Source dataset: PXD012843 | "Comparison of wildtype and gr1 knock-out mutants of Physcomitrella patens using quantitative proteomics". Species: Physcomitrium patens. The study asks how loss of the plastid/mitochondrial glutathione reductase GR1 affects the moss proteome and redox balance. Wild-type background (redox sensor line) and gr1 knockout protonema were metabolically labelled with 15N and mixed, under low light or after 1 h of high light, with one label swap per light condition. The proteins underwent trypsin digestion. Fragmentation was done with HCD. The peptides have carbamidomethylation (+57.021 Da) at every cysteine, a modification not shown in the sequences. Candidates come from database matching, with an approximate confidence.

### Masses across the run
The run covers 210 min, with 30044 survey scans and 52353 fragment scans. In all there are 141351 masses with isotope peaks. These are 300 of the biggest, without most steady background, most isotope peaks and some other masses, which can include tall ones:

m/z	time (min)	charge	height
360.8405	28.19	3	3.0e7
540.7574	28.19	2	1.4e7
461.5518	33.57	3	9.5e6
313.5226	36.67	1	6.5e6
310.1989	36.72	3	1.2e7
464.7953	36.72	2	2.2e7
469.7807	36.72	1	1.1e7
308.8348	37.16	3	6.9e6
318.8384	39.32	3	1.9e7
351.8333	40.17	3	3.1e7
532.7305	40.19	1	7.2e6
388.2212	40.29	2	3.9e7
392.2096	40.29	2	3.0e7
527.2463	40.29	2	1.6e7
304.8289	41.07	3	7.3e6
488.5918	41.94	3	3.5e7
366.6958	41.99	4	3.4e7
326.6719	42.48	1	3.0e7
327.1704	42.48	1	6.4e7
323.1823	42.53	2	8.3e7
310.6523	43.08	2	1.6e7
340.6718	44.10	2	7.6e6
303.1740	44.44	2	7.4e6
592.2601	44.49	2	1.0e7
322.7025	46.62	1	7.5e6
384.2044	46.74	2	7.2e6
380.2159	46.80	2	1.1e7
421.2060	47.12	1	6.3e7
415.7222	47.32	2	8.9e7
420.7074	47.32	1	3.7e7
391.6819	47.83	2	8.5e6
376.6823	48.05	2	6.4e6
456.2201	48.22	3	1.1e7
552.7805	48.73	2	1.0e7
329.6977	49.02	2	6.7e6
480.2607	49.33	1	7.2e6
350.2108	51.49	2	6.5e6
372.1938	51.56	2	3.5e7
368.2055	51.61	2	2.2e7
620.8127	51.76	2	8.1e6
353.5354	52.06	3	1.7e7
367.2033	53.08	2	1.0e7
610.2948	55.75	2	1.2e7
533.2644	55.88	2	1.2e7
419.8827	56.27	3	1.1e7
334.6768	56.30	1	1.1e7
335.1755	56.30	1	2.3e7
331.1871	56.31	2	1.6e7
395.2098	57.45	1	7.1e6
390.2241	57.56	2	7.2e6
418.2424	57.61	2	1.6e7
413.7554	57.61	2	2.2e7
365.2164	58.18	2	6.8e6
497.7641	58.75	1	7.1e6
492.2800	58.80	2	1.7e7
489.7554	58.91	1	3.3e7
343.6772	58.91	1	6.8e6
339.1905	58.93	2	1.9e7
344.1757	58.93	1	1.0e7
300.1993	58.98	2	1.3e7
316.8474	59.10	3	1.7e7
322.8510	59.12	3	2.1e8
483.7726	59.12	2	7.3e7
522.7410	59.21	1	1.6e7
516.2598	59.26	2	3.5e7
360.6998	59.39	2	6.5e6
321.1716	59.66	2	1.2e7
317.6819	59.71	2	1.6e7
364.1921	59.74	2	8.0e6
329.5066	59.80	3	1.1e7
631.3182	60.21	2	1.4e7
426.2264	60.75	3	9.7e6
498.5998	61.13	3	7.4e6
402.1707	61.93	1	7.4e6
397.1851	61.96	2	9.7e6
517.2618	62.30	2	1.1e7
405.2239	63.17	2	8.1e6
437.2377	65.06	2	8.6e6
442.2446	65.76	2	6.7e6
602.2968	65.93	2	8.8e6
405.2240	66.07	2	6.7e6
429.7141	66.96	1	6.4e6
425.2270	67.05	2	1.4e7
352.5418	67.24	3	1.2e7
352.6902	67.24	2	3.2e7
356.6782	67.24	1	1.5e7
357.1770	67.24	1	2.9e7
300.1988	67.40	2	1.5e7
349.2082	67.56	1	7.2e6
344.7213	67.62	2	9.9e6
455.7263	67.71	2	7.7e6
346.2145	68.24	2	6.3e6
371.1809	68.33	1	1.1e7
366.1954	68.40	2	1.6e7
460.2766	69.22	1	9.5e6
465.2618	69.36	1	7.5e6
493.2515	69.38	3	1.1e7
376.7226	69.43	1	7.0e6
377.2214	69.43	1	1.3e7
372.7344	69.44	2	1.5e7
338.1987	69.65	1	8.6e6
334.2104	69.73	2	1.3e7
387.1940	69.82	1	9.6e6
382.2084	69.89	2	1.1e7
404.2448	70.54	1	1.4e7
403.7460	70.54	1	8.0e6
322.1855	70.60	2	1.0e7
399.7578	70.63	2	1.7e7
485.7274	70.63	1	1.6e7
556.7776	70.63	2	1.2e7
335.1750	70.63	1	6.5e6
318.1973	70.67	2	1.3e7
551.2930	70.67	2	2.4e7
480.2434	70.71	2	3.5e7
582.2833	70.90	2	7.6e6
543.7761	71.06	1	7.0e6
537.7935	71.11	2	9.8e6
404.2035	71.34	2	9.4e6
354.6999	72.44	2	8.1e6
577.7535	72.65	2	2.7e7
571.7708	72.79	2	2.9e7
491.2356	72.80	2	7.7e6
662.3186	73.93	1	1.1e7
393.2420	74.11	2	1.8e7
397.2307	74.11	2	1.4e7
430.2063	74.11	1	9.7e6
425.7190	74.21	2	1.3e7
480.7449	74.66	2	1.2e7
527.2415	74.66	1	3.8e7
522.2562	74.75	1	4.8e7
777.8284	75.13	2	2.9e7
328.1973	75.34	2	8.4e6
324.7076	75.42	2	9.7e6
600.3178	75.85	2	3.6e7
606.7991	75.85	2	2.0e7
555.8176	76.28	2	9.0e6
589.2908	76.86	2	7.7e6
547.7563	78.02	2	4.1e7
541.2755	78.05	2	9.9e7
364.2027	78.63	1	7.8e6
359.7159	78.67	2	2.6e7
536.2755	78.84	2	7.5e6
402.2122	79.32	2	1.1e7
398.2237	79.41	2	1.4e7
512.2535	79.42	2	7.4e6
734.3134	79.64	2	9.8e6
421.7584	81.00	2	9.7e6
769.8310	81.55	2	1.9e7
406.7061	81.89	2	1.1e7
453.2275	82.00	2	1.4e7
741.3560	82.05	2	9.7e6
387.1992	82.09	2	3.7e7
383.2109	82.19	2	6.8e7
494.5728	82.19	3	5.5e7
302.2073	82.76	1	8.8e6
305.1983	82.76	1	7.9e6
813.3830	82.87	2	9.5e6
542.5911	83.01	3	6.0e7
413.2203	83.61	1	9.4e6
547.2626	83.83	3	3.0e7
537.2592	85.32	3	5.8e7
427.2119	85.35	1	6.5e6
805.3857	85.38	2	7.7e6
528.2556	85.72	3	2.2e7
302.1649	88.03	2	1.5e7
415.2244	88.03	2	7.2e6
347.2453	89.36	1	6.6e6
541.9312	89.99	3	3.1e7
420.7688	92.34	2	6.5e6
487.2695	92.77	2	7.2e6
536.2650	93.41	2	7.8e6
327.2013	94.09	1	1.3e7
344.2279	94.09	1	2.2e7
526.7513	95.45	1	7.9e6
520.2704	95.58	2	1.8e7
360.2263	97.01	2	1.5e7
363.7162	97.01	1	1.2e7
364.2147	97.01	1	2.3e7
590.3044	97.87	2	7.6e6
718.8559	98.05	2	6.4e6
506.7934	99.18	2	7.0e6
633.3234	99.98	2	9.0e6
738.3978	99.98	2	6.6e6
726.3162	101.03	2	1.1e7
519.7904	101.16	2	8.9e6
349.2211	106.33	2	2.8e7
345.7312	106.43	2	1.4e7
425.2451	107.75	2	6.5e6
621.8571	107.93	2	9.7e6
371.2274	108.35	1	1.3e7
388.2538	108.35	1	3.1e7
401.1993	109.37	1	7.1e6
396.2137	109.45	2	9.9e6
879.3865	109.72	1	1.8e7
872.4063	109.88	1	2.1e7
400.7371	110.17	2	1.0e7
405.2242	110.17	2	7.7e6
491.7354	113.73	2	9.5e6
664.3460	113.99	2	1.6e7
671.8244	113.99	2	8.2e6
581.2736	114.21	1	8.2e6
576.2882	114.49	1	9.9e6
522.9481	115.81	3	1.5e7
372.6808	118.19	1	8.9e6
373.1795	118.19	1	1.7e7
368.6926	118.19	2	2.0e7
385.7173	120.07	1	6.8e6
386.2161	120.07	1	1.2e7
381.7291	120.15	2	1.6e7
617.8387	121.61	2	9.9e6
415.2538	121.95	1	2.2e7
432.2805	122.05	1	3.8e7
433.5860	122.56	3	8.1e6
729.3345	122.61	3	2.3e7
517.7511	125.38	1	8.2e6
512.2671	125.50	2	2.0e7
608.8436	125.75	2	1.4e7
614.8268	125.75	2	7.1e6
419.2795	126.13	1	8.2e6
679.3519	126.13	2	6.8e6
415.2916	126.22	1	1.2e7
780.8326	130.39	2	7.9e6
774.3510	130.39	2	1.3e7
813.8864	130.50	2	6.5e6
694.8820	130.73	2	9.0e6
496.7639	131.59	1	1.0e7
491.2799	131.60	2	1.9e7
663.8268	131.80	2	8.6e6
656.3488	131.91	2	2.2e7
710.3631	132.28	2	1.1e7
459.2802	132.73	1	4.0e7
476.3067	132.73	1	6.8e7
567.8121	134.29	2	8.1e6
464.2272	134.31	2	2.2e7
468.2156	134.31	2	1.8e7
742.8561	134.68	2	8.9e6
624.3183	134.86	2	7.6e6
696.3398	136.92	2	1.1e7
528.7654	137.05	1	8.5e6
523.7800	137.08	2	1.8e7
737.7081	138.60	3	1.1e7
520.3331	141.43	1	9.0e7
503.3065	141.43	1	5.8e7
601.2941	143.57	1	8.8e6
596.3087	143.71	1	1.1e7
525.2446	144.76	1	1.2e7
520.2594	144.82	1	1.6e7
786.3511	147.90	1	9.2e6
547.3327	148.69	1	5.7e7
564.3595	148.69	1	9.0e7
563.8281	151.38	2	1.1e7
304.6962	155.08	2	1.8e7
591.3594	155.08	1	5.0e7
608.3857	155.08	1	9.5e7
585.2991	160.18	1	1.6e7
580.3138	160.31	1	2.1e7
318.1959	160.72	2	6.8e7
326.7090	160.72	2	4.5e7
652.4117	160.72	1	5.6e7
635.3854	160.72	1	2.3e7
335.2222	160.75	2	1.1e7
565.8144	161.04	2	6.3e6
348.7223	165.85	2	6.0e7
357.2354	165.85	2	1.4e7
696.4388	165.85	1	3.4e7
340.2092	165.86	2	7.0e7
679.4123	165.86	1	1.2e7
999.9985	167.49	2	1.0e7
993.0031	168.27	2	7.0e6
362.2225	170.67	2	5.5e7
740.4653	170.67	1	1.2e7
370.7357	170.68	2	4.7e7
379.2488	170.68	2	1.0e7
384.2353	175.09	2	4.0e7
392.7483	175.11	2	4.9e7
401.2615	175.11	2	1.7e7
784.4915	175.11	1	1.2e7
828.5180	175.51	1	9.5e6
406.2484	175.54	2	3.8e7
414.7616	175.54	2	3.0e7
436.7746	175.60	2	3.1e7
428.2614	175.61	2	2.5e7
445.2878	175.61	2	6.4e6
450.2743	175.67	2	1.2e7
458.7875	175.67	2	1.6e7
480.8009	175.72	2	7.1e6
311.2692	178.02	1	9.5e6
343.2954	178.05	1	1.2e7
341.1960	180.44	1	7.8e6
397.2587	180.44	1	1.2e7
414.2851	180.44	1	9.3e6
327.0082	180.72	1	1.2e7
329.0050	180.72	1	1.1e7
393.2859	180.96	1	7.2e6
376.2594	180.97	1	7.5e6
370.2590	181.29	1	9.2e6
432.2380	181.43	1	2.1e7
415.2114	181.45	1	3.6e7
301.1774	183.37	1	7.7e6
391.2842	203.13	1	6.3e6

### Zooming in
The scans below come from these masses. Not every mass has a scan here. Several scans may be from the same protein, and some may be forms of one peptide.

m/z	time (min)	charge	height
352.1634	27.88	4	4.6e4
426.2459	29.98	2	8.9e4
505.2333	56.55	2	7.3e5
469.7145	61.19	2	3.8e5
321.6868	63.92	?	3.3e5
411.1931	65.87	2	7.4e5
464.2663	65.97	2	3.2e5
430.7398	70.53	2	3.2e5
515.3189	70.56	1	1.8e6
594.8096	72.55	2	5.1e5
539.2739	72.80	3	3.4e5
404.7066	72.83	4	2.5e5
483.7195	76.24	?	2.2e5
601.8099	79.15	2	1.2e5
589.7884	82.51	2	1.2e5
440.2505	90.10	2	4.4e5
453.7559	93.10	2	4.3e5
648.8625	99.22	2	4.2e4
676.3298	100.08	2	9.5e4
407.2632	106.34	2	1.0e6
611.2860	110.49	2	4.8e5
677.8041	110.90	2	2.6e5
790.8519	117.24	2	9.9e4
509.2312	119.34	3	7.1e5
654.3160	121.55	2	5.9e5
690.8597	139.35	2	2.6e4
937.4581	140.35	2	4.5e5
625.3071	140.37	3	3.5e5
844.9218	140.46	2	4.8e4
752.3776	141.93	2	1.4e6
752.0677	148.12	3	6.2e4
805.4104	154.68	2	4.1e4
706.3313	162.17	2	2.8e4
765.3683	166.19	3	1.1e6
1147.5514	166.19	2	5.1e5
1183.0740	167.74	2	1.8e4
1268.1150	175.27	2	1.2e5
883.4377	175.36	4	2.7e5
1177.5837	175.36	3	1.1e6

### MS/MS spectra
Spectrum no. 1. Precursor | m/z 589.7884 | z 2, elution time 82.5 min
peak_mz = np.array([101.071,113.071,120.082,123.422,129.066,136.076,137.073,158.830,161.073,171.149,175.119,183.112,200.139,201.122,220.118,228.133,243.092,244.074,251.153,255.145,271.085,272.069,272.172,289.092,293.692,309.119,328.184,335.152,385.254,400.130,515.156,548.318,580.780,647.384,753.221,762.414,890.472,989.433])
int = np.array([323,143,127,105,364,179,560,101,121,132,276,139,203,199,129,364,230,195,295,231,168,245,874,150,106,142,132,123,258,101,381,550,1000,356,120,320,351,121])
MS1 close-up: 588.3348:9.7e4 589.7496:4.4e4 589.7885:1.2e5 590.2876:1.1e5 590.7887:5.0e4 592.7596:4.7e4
First choice: QCQDVYIPR (confident)
Annotation: a1 = 101.071; Y immonium = 136.076; y1 = 175.119; y2-NH3 = 255.145; b2-H2O = 271.085; b2-NH3 = 272.069; y2 = 272.172; b2 = 289.092; y3 = 385.254; b3-NH3 = 400.130; b4-NH3 = 515.156; y4 = 548.318; prec-H2O++ = 580.780; y5 = 647.384; y6 = 762.414; y7 = 890.472

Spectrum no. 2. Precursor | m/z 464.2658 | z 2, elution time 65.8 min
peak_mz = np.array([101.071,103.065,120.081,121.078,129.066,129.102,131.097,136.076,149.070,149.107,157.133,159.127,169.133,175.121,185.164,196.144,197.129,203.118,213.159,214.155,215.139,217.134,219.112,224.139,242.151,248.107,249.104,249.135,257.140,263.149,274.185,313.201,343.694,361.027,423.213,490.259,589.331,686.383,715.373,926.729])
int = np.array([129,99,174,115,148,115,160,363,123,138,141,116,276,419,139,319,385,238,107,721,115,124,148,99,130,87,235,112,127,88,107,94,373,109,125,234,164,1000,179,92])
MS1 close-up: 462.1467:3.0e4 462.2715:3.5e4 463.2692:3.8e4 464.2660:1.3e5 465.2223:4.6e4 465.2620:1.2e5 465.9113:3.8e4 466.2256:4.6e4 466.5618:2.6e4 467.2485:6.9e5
First choice: QIPVSEVR (confident)
Annotation: a1 = 101.071; PV-CO internal = 169.133; y1 = 175.121; PV internal = 197.129; a2 = 214.155; b2-H2O = 224.139; b2 = 242.151; y2 = 274.185; y6++ = 343.694; y4 = 490.259; y5 = 589.331; y6 = 686.383

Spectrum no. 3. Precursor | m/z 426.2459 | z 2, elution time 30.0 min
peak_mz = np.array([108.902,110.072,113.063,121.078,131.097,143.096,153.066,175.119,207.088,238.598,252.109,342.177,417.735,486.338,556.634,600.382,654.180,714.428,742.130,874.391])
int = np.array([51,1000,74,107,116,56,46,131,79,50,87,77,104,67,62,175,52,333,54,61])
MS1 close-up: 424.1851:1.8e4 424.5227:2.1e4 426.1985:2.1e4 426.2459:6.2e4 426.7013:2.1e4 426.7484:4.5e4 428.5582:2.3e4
First choice: HNNLVVR (confident)
Annotation: H immonium = 110.072; y1 = 175.119; b2 = 252.109; NNL internal = 342.177; prec-NH3++ = 417.735; y4 = 486.338; y5 = 600.382; y6 = 714.428

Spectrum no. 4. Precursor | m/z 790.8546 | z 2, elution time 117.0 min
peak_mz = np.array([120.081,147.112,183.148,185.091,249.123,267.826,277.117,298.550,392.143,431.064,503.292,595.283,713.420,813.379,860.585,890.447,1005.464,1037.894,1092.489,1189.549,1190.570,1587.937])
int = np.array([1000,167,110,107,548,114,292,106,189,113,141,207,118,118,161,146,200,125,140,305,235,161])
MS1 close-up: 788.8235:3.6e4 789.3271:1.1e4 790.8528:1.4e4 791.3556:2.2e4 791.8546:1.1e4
First choice: FEDPSDGEDVLTEK (fairly confident)
Annotation: F immonium = 120.081; y1 = 147.112; PS internal = 185.091; a2 = 249.123; b2 = 277.117; b3 = 392.143; y11++ = 595.283; y8 = 890.447; y9 = 1005.464; y10 = 1092.489; y11 = 1189.549

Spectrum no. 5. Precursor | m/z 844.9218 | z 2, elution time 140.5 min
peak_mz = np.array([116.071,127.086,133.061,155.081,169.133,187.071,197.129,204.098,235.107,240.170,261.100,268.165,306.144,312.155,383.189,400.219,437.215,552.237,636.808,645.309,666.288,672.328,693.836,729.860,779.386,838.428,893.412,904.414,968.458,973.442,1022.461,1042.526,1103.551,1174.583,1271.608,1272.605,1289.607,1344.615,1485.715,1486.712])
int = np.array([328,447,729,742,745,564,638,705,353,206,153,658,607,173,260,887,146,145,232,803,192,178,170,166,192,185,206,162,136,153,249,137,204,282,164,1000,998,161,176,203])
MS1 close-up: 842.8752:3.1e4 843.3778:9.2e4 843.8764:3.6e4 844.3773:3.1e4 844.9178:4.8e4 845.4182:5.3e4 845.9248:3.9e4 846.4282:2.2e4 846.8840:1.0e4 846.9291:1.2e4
First choice: GPLENLNDHLADPVAN (confident)
Annotation: a2 = 127.086; y1 = 133.061; b2 = 155.081; PV-CO internal = 169.133; y2-NH3 = 187.071; PV internal = 197.129; y2 = 204.098; a3 = 240.170; b3 = 268.165; DPV internal = 312.155; y4-NH3 = 383.189; y4 = 400.219; DHLA internal = 437.215; b12++ = 645.309; b13++ = 693.836; b9-NH3 = 973.442; b10 = 1103.551; b11 = 1174.583; b12-H2O = 1271.608; b12 = 1289.607

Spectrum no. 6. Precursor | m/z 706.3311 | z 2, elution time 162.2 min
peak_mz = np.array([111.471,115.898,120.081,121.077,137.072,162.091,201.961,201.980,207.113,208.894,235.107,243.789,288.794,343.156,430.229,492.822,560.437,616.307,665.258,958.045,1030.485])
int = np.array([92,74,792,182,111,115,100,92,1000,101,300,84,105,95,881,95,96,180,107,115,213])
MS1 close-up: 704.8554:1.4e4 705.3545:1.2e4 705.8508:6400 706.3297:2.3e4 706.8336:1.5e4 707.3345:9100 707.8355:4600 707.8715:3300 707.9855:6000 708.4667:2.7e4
First choice: SFFGDELWPADK (fairly confident)
Annotation: F immonium = 120.081; a2 = 207.113; b2 = 235.107; y4 = 430.229; y5 = 616.307; b6-H2O = 665.258; y9 = 1030.485

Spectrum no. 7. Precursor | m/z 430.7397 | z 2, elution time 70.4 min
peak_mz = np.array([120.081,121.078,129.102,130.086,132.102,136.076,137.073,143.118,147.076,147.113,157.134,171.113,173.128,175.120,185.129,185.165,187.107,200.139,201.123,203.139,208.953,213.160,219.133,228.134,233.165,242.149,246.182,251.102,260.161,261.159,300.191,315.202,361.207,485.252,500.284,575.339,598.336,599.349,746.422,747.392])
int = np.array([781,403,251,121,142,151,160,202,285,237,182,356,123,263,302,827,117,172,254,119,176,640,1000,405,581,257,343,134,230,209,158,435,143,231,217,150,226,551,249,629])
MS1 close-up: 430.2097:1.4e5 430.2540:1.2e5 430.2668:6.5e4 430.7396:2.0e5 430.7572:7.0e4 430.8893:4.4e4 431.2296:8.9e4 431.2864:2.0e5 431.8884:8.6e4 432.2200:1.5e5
First choice: IGDTIDVK (confident)
Annotation: y1-H2O = 129.102; y1-NH3 = 130.086; a2 = 143.118; y1 = 147.113; b2 = 171.113; y2 = 246.182; y3 = 361.207; y5 = 575.339; y7 = 747.392

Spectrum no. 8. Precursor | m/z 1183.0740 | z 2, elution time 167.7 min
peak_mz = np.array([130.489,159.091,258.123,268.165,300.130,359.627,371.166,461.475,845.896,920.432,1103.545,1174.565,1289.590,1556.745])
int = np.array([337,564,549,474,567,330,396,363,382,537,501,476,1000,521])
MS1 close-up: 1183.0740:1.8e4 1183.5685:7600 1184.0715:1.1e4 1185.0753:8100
First choice: GPLENLNDHLADPVANNAWAYA (tentative)
Annotation: W immonium = 159.091; b11 = 1174.565; b12 = 1289.590; b15 = 1556.745

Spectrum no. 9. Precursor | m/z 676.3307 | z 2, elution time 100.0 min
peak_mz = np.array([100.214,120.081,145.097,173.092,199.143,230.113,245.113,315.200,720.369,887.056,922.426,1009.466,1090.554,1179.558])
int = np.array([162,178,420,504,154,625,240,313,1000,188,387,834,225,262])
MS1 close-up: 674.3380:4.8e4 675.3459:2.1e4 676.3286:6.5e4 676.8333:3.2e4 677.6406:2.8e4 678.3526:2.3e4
First choice: TAGLSSDPETFAR (fairly confident)
Annotation: F immonium = 120.081; a2 = 145.097; b2 = 173.092; b3 = 230.113; y6 = 720.369; y8 = 922.426; y9 = 1009.466; y11 = 1179.558

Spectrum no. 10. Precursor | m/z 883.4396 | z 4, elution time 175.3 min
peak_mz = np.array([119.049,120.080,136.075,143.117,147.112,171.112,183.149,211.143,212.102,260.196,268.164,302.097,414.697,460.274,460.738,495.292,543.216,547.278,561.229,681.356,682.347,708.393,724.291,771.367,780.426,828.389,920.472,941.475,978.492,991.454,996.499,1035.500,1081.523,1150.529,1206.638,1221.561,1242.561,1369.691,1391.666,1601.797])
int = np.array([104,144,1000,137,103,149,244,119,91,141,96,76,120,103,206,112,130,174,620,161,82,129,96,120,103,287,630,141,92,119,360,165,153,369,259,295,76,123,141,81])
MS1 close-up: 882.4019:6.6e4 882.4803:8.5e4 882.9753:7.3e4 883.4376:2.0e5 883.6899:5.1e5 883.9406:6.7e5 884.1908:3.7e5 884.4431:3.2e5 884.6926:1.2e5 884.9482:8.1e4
First choice: VAGGPLGEVTDPIYPGGSFDPLGLADDPDTFAELK (confident)
Annotation: F immonium = 120.080; Y immonium = 136.075; a2 = 143.117; y1 = 147.112; b2 = 171.112; PL-CO internal = 183.149; PL internal = 211.143; GGP internal = 212.102; y2 = 260.196; GPL internal = 268.164; ADD internal = 302.097; y4 = 460.274; y8++ = 460.738; b6 = 495.292; PGGSFD internal = 561.229; b8 = 681.356; y6 = 708.393; b9 = 780.426; y8 = 920.472; b11-H2O = 978.492; b11 = 996.499; y9 = 1035.500; y21++ = 1081.523; y10 = 1150.529; b13 = 1206.638; y11 = 1221.561; b14 = 1369.691; y13 = 1391.666; y15 = 1601.797

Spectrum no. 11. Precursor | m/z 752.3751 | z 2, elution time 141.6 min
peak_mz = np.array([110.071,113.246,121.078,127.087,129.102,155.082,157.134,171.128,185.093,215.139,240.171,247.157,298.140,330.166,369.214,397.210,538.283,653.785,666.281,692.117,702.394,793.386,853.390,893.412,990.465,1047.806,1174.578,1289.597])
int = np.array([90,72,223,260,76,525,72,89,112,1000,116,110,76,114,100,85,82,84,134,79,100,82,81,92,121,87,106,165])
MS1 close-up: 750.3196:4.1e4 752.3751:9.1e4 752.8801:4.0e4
Against scan 5, the neutral mass is about 185.09 Da lighter. Shared peaks include that scan's b2, b11 and b12.
First choice: GPLENLNDHLADPV (fairly confident)
Annotation: H immonium = 110.071; a2 = 127.087; b2 = 155.082; y2 = 215.139; a3 = 240.171; y3 = 330.166; a4 = 369.214; b4 = 397.210; b8 = 853.390; b9 = 990.465; b11 = 1174.578; b12 = 1289.597

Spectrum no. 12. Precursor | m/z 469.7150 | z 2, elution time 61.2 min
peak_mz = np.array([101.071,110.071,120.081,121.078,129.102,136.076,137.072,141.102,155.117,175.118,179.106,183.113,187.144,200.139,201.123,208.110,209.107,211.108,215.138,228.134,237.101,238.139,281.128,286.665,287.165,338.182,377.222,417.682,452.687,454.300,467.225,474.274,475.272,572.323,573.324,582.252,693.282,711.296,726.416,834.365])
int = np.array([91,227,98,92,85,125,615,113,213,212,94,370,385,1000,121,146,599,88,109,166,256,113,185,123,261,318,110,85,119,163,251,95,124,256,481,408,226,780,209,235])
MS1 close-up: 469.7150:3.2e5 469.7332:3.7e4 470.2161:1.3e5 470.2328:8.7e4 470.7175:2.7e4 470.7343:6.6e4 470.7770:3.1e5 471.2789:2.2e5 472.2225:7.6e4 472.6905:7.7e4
First choice: NLEDEYR (confident)
Annotation: Y immonium = 136.076; y1 = 175.118; a2 = 200.139; b2-NH3 = 211.108; b2 = 228.134; y2 = 338.182; y3 = 467.225; y4 = 582.252; y5-H2O = 693.282; y5 = 711.296

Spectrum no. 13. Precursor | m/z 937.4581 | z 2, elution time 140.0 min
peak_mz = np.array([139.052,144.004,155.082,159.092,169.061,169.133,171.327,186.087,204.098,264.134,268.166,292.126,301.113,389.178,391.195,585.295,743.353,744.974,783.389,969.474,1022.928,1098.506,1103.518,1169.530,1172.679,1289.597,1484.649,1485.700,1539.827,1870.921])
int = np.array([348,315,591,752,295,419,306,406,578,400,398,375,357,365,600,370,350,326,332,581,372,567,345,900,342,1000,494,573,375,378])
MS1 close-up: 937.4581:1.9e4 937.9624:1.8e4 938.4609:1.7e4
Compared with scan 5, the neutral mass is about 185.07 Da heavier. Shared peaks include that scan's b2 and b3. Moved by the same mass: that scan's y2 to 389.178 (y4 here), y4 to 585.295 (y6 here).
First choice: GPLENLNDHLADPVANNA (fairly confident)
Annotation: b2 = 155.082; y2-H2O = 186.087; y2 = 204.098; b3 = 268.166; y3-NH3 = 301.113; y4 = 389.178; y6 = 585.295

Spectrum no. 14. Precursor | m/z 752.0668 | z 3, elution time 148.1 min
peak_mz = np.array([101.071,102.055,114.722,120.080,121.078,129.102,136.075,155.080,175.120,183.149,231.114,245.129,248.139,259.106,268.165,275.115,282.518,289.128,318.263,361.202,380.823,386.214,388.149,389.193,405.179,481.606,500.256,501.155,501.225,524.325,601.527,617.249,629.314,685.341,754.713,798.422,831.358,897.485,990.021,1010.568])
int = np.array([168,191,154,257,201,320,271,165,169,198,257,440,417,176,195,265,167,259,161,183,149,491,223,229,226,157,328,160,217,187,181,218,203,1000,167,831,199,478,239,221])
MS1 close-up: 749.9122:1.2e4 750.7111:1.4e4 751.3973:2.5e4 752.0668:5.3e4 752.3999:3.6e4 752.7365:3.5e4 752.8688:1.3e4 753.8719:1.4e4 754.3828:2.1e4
First choice: QFETEVDKPLGLVLGQNPGGR (fairly confident)
Annotation: a1 = 101.071; E immonium = 102.055; F immonium = 120.080; PG internal = 155.080; y1 = 175.120; a2 = 248.139; b2-NH3 = 259.106; PLG internal = 268.165; y4 = 386.214; b3-NH3 = 388.149; b3 = 405.179; y5 = 500.256; b5-H2O = 617.249; y7 = 685.341; y8 = 798.422; b7-H2O = 831.358; y9 = 897.485; y19++ = 990.021; y10 = 1010.568

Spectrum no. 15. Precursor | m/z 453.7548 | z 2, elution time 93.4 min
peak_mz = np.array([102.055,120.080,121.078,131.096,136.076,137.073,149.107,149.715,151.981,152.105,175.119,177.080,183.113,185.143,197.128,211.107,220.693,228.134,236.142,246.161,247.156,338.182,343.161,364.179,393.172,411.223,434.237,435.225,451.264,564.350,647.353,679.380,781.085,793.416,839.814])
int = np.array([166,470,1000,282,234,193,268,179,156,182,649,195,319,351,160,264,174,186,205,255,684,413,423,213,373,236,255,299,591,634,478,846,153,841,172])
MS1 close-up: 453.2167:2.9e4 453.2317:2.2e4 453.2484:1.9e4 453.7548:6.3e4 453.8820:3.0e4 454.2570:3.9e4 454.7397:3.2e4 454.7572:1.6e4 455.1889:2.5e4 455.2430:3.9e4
First choice: LNDLIYR (confident)
Annotation: Y immonium = 136.076; y1 = 175.119; b2-NH3 = 211.107; b2 = 228.134; y2 = 338.182; b3 = 343.161; y3-NH3 = 434.237; y3 = 451.264; y4 = 564.350; y5 = 679.380; y6 = 793.416

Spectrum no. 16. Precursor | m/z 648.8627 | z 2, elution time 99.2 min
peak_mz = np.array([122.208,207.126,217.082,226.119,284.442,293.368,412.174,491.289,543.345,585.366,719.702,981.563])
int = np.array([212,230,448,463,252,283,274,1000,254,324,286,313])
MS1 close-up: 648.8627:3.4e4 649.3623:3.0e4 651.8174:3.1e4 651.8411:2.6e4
First choice: SEVPQAAAPVLSK (fairly confident)
Annotation: b2 = 217.082; PQ internal = 226.119; y10++ = 491.289; y5 = 543.345; y10 = 981.563

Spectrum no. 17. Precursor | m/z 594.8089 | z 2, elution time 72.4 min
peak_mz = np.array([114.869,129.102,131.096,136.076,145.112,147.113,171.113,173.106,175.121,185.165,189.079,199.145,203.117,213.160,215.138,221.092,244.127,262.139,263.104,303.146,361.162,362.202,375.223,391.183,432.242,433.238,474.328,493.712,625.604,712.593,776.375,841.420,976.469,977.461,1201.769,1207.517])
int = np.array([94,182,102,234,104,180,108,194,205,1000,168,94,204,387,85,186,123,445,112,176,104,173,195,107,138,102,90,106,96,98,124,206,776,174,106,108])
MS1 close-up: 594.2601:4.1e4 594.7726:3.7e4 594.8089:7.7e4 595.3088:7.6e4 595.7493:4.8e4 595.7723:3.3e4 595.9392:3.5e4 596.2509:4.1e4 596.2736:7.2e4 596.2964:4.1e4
First choice: IVAEDVEASAGK (fairly confident)
Annotation: y1-H2O = 129.102; y1 = 147.113; a2 = 185.165; b2 = 213.160; y4 = 362.202; y5 = 433.238; y8 = 776.375

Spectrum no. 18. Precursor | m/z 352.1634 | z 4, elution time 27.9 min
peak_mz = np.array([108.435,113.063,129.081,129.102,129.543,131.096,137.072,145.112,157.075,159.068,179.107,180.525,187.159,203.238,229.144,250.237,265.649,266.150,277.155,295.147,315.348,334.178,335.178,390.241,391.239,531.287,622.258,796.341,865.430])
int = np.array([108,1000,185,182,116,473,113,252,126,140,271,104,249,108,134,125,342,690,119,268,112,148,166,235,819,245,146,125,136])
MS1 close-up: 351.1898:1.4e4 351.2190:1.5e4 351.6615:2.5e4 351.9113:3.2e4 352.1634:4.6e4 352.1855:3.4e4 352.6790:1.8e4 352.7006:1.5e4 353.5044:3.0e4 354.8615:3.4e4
First choice: none found

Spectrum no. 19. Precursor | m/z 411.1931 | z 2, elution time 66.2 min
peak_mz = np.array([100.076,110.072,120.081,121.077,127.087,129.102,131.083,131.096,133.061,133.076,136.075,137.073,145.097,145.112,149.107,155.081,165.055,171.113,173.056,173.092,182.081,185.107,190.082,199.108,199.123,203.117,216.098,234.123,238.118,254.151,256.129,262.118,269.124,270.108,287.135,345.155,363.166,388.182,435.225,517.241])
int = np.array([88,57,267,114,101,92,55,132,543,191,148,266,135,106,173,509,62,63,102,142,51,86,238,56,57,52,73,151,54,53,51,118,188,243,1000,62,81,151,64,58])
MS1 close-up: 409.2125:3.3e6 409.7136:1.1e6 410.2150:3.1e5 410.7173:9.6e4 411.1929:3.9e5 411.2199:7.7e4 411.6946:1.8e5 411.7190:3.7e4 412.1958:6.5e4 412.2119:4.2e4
First choice: ATNFTPGN (confident)
Annotation: F immonium = 120.081; y1 = 133.061; a2 = 145.097; b2-H2O = 155.081; TP-CO internal = 171.113; y2-NH3 = 173.056; b2 = 173.092; y2 = 190.082; TP internal = 199.108; TN internal = 216.098; NF-CO internal = 234.123; TPG-H2O internal = 238.118; TPG internal = 256.129; NF internal = 262.118; b3-H2O = 269.124; b3-NH3 = 270.108; b3 = 287.135; TNF-H2O internal = 345.155; TNF internal = 363.166; y4 = 388.182; b5-H2O = 517.241

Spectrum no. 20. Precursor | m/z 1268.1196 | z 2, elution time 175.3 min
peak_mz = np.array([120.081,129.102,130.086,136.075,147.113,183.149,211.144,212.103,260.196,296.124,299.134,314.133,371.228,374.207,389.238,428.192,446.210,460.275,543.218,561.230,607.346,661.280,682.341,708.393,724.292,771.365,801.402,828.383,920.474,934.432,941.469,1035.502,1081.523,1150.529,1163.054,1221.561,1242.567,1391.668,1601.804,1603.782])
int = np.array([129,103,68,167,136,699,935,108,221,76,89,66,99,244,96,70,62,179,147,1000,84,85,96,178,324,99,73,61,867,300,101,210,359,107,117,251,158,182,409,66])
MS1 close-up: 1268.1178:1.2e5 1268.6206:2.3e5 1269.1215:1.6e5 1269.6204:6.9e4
Compared with scan 10, this peptide measures about 995.50 Da lighter. Recurring here: scan 10's y6, y8, y9, y10, y11, y13, y15 and y21++.
First choice: PIYPGGSFDPLGLADDPDTFAELK (confident)
Annotation: F immonium = 120.081; y1-H2O = 129.102; y1-NH3 = 130.086; Y immonium = 136.075; y1 = 147.113; a2 = 183.149; b2 = 211.144; PGG internal = 212.103; y2 = 260.196; PDT-H2O internal = 296.124; PGGS internal = 299.134; PDT internal = 314.133; y3-H2O = 371.228; b3 = 374.207; y3 = 389.238; y4 = 460.275; PGGSFD internal = 561.230; y5 = 607.346; PDTFAE internal = 661.280; y6 = 708.393; y15++ = 801.402; y8 = 920.474; b9 = 934.432; y9 = 1035.502; y21++ = 1081.523; y10 = 1150.529; y22++ = 1163.054; y11 = 1221.561; y13 = 1391.668; y15 = 1601.804

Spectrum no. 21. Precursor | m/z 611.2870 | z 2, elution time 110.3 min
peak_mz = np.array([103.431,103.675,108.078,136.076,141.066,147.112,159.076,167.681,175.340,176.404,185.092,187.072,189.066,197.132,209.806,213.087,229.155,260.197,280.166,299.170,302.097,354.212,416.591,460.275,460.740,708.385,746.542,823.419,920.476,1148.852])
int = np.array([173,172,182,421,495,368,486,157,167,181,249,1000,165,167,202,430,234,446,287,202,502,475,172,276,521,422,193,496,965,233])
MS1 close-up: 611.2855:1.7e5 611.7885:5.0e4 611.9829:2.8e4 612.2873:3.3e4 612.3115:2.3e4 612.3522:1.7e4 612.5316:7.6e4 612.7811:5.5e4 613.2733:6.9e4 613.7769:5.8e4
Against scan 20, the neutral mass is about 1313.67 Da lighter. Shared peaks include scan 20's y1, y2, y4, y6 and y8.
First choice: ADDPDTFAELK (confident)
Annotation: y1 = 147.112; a2 = 159.076; DP-CO internal = 185.092; b2 = 187.072; DP internal = 213.087; y2 = 260.197; b3 = 302.097; y4 = 460.275; y8++ = 460.740; y6 = 708.385; y7 = 823.419; y8 = 920.476

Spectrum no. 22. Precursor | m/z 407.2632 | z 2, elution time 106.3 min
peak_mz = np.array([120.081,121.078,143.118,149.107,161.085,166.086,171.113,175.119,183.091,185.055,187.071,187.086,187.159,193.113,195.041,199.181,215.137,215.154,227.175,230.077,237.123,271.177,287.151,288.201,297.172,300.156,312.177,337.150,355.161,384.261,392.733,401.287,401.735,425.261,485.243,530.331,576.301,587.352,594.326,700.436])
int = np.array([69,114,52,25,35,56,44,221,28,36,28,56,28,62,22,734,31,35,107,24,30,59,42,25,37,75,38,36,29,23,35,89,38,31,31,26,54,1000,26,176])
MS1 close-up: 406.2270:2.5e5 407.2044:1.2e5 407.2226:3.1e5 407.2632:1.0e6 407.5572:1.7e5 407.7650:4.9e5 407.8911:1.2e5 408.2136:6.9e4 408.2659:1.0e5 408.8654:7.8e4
First choice: LIGEIIR (leaning) or LIGEILR (doubtful)
Mass alone cannot separate the I and L versions.
Annotation (top candidate): IG-CO internal = 143.118; IG internal = 171.113; y1 = 175.119; GE internal = 187.071; a2 = 199.181; b2 = 227.175; y2-NH3 = 271.177; y2 = 288.201; IGE internal = 300.156; y3-NH3 = 384.261; y3 = 401.287; y4 = 530.331; y5 = 587.352; y6 = 700.436

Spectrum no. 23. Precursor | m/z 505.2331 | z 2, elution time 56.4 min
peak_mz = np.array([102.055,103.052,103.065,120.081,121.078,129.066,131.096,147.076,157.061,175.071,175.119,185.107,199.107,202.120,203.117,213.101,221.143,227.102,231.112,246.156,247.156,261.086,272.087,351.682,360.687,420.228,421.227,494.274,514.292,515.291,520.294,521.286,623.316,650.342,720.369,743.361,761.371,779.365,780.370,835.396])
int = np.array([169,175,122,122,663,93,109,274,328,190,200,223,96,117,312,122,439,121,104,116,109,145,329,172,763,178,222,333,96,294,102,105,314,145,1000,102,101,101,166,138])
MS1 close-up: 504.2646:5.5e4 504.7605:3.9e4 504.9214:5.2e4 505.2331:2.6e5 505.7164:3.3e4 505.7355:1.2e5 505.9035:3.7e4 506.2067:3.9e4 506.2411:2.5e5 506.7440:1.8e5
First choice: SSDPETFAR (confident)
Annotation: E immonium = 102.055; F immonium = 120.081; a2 = 147.076; b2-H2O = 157.061; b2 = 175.071; y1 = 175.119; PE-CO internal = 199.107; PE internal = 227.102; y2 = 246.156; b3-H2O = 272.087; y6-H2O++ = 351.682; y6++ = 360.687; y4 = 494.274; y5 = 623.316; y6 = 720.369; y7 = 835.396

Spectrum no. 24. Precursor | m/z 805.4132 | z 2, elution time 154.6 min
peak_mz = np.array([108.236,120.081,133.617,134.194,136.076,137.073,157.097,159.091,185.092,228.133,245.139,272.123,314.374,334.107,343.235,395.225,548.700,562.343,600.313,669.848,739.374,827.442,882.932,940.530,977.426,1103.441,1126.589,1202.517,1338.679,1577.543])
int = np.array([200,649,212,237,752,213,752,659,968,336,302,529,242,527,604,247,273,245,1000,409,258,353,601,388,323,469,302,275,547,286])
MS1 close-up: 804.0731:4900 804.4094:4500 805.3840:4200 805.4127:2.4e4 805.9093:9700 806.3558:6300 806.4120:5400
First choice: SPSPDWLNLPCPVK (fairly confident)
Annotation: a2 = 157.097; W immonium = 159.091; b2 = 185.092; LN internal = 228.133; b3 = 272.123; y3 = 343.235; y5 = 600.313; y11++ = 669.848; PDWLNL internal = 739.374; y7 = 827.442; y8 = 940.530; y9 = 1126.589; y11 = 1338.679

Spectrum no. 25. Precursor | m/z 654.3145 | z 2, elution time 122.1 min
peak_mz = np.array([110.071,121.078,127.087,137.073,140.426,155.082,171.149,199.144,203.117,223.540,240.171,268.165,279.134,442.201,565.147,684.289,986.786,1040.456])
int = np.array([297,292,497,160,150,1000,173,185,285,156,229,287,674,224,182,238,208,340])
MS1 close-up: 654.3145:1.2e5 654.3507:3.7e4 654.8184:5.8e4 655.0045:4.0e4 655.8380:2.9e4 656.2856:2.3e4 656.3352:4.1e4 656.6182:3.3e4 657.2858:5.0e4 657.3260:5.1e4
First choice: GPLENLNDHLAD (leaning)
Annotation: H immonium = 110.071; a2 = 127.087; b2-H2O = 137.073; b2 = 155.082; a3 = 240.171; b3 = 268.165; y6 = 684.289; y9 = 1040.456

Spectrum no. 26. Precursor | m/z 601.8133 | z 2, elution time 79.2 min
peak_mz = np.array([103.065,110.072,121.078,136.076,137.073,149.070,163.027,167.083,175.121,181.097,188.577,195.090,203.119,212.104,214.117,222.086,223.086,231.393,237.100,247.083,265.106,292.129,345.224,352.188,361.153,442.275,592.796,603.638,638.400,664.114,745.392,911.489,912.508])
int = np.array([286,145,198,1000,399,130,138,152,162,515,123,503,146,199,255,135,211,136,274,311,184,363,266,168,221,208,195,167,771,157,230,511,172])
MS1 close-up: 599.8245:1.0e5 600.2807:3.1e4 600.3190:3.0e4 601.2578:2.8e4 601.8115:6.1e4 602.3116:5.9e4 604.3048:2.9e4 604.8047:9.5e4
First choice: YQTGDPVPVAR (confident)
Annotation: Y immonium = 136.076; y1 = 175.121; b2 = 292.129; y3 = 345.224; y4 = 442.275; prec-H2O++ = 592.796; y6 = 638.400; y9 = 911.489

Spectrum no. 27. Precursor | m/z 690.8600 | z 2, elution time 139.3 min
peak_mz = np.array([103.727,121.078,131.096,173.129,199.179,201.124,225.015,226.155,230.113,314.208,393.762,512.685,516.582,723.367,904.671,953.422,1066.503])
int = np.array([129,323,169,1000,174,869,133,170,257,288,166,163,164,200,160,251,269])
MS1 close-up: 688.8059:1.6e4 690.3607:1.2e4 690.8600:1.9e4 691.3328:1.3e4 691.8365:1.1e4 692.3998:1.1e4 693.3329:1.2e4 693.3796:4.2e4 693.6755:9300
First choice: SLLLDDTAEQFK as its M+1 isotope (fairly confident)
Annotation: a2 = 173.129; b2 = 201.124; b3 = 314.208; y6 = 723.367; y8 = 953.422; y9 = 1066.503

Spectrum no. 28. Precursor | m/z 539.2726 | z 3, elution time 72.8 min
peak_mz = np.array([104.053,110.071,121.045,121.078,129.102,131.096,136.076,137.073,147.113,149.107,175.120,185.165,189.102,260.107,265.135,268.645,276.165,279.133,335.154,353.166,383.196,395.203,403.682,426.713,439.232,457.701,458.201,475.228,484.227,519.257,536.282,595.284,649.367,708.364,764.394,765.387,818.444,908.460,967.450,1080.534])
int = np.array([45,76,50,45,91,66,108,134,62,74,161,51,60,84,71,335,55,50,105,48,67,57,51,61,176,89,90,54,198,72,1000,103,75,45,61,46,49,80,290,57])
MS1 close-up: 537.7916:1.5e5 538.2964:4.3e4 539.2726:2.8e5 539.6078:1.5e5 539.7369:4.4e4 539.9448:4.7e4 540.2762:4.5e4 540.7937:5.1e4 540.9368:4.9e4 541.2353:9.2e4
First choice: KEHAELGSDLPYTR (confident)
Annotation: H immonium = 110.071; Y immonium = 136.076; y1 = 175.120; b3-H2O++ = 189.102; y4++ = 268.645; y2 = 276.165; b7++ = 383.196; b3 = 395.203; b8++ = 426.713; y3 = 439.232; b9-H2O++ = 475.228; b9++ = 484.227; y4-NH3 = 519.257; y4 = 536.282; b5 = 595.284; y5 = 649.367; b6 = 708.364; y6 = 764.394; b7 = 765.387; y8 = 908.460; b9 = 967.450; b10 = 1080.534

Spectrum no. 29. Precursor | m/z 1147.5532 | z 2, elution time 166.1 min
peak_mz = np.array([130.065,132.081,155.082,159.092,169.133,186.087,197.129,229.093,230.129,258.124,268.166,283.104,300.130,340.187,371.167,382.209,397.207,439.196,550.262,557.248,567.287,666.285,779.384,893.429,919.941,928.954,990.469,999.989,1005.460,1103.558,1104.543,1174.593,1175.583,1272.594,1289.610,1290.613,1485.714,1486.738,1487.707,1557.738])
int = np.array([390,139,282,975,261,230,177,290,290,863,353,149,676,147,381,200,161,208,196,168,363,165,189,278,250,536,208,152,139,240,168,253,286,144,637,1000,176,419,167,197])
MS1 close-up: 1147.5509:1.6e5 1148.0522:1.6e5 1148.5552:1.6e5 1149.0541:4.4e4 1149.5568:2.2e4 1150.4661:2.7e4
Compared with scan 5, this peptide measures about 605.26 Da heavier. The peaks in common include scan 5's b2, b3, b10, b11 and b12. Shifted by that mass: scan 5's y4 to 1005.460 (y9 here).
First choice: GPLENLNDHLADPVANNAWAY (fairly confident)
Annotation: b2 = 155.082; W immonium = 159.092; b3 = 268.166; ANN internal = 300.130; PLE internal = 340.187; ANNA internal = 371.167; PVAN internal = 382.209; b4 = 397.207; y3 = 439.196; PVANNA internal = 567.287; b18-NH3++ = 919.941; b9 = 990.469; y9 = 1005.460; b10 = 1103.558; b11 = 1174.593; b12-NH3 = 1272.594; b12 = 1289.610; b12 isotope = 1290.613; b14 = 1485.714

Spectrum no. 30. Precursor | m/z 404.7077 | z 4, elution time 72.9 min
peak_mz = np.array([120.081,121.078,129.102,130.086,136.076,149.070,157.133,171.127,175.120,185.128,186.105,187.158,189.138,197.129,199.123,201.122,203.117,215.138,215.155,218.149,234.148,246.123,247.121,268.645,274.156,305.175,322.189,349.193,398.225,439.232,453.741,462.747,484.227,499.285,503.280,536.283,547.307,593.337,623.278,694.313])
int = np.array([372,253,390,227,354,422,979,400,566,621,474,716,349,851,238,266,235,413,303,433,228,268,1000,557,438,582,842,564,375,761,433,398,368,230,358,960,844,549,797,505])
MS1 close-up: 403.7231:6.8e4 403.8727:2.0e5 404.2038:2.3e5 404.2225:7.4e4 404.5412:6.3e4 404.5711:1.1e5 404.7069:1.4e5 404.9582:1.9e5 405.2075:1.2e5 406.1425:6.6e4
The same neutral mass as scan 28, at another charge and at about the same time. Recurring here: scan 28's b9++, y1, y3, y4 and y4++.
First choice: KEHAELGSDLPYTR (fairly confident)
Annotation: Y immonium = 136.076; y1 = 175.120; y4++ = 268.645; y3 = 439.232; b9++ = 484.227; y4 = 536.283

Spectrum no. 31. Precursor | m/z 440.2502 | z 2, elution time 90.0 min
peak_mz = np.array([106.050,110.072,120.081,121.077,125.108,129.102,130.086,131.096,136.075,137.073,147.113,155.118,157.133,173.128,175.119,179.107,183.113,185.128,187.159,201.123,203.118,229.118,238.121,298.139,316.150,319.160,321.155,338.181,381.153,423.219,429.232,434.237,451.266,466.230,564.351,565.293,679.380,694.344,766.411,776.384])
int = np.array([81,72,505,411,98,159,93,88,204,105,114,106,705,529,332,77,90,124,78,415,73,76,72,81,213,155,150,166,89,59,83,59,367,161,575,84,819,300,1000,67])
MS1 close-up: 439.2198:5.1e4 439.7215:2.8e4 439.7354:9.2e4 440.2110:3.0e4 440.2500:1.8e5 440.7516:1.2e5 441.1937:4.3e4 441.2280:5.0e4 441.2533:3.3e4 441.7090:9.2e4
First choice: LSDIIYR (confident)
Annotation: Y immonium = 136.075; a2 = 173.128; y1 = 175.119; b2-H2O = 183.113; b2 = 201.123; DI internal = 229.118; b3-H2O = 298.139; b3 = 316.150; y2-NH3 = 321.155; y2 = 338.181; b4 = 429.232; y3-NH3 = 434.237; y3 = 451.266; y4 = 564.351; y5 = 679.380; y6 = 766.411

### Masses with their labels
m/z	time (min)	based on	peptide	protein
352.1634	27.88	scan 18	unknown	-
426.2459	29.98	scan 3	HNNLVVR	Nia1;1
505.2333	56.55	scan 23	SSDPETFAR	PHYPADRAFT_124625
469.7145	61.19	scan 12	NLEDEYR	V-type proton ATPase catalytic subunit A (A9RHN4)
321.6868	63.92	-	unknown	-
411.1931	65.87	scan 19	ATNFTPGN	PHYPADRAFT_124625
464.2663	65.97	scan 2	QIPVSEVR	Nia1;1
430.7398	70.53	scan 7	IGDTIDVK	a variant or close relative of Nia1;1
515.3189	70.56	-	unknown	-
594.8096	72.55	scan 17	IVAEDVEASAGK	Dihydrolipoamide acetyltransferase component of pyruvate dehydrogenase complex (A0A2K1JML4)
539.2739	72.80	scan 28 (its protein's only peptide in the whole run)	KEHAELGSDLPYTR	Complex III subunit VII (A9TET2) (rests on one peptide)
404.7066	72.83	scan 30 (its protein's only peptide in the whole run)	KEHAELGSDLPYTR	Complex III subunit VII (A9TET2) (rests on one peptide)
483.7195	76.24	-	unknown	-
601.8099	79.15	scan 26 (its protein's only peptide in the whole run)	YQTGDPVPVAR	Predicted protein (A9U1W1) (rests on one peptide)
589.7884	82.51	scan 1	QCQDVYIPR	V-type proton ATPase catalytic subunit A (A9RHN4)
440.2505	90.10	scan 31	LSDIIYR	V-type proton ATPase catalytic subunit A (A9RHN4)
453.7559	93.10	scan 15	LNDLIYR	a variant or close relative of V-type proton ATPase catalytic subunit A (A9RHN4)
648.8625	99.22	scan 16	SEVPQAAAPVLSK	Nia1;1
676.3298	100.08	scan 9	TAGLSSDPETFAR	PHYPADRAFT_124625
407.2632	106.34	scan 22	LIGEIIR (I or L uncertain)	V-type proton ATPase catalytic subunit A (A9RHN4)
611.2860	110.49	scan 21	ADDPDTFAELK	PHYPADRAFT_124625
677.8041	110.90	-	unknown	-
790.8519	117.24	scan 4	FEDPSDGEDVLTEK	a variant or close relative of V-type proton ATPase catalytic subunit A (A9RHN4)
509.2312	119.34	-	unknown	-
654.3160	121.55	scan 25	GPLENLNDHLAD (uncertain)	PHYPADRAFT_124625, if the peptide is right
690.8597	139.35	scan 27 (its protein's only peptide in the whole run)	SLLLDDTAEQFK as its M+1 isotope	Isovaleryl-CoA dehydrogenase, mitochondrial (A0A7I4B500) (rests on one peptide)
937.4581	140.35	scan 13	GPLENLNDHLADPVANNA	PHYPADRAFT_124625
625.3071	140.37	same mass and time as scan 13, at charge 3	GPLENLNDHLADPVANNA	PHYPADRAFT_124625
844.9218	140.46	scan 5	GPLENLNDHLADPVAN	PHYPADRAFT_124625
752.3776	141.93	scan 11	GPLENLNDHLADPV	PHYPADRAFT_124625
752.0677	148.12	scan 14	QFETEVDKPLGLVLGQNPGGR	Rubredoxin-like domain-containing protein (A0A2K1JZ67)
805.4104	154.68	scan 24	SPSPDWLNLPCPVK	Uncharacterized protein (A9TY07)
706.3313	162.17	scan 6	SFFGDELWPADK	Rubredoxin-like domain-containing protein (A0A2K1JZ67)
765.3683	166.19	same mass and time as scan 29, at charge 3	GPLENLNDHLADPVANNAWAY	PHYPADRAFT_124625
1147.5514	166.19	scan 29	GPLENLNDHLADPVANNAWAY	PHYPADRAFT_124625
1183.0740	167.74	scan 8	GPLENLNDHLADPVANNAWAYA (uncertain)	PHYPADRAFT_124625, if the peptide is right
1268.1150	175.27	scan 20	PIYPGGSFDPLGLADDPDTFAELK	PHYPADRAFT_124625
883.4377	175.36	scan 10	VAGGPLGEVTDPIYPGGSFDPLGLADDPDTFAELK	PHYPADRAFT_124625
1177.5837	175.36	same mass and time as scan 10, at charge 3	VAGGPLGEVTDPIYPGGSFDPLGLADDPDTFAELK	PHYPADRAFT_124625

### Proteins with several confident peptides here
- Scans 1, 4, 12, 15, 22 and 31: 6 peptides of V-type proton ATPase catalytic subunit A (LOC112275512, A9RHN4) or of its close relatives.
- Scans 2, 3, 7 and 16: 4 peptides of Nitrate reductase (Nia1;1, Q4LEW9) or of its close relatives.
- Scans 5, 9, 10, 11, 13, 19, 20, 21, 23 and 29: 10 peptides of Chlorophyll a-b binding protein, chloroplastic (PHYPADRAFT_124625, P20866). These scans cover residues 83-95, 178-212 and 239-267 of its 267 residues. Scans 8 and 25 may belong here too.
- Scans 6 and 14: 2 peptides of Rubredoxin-like domain-containing protein (LOC112287366, A0A2K1JZ67). These scans cover residues 88-108 and 136-147 of its 274 residues.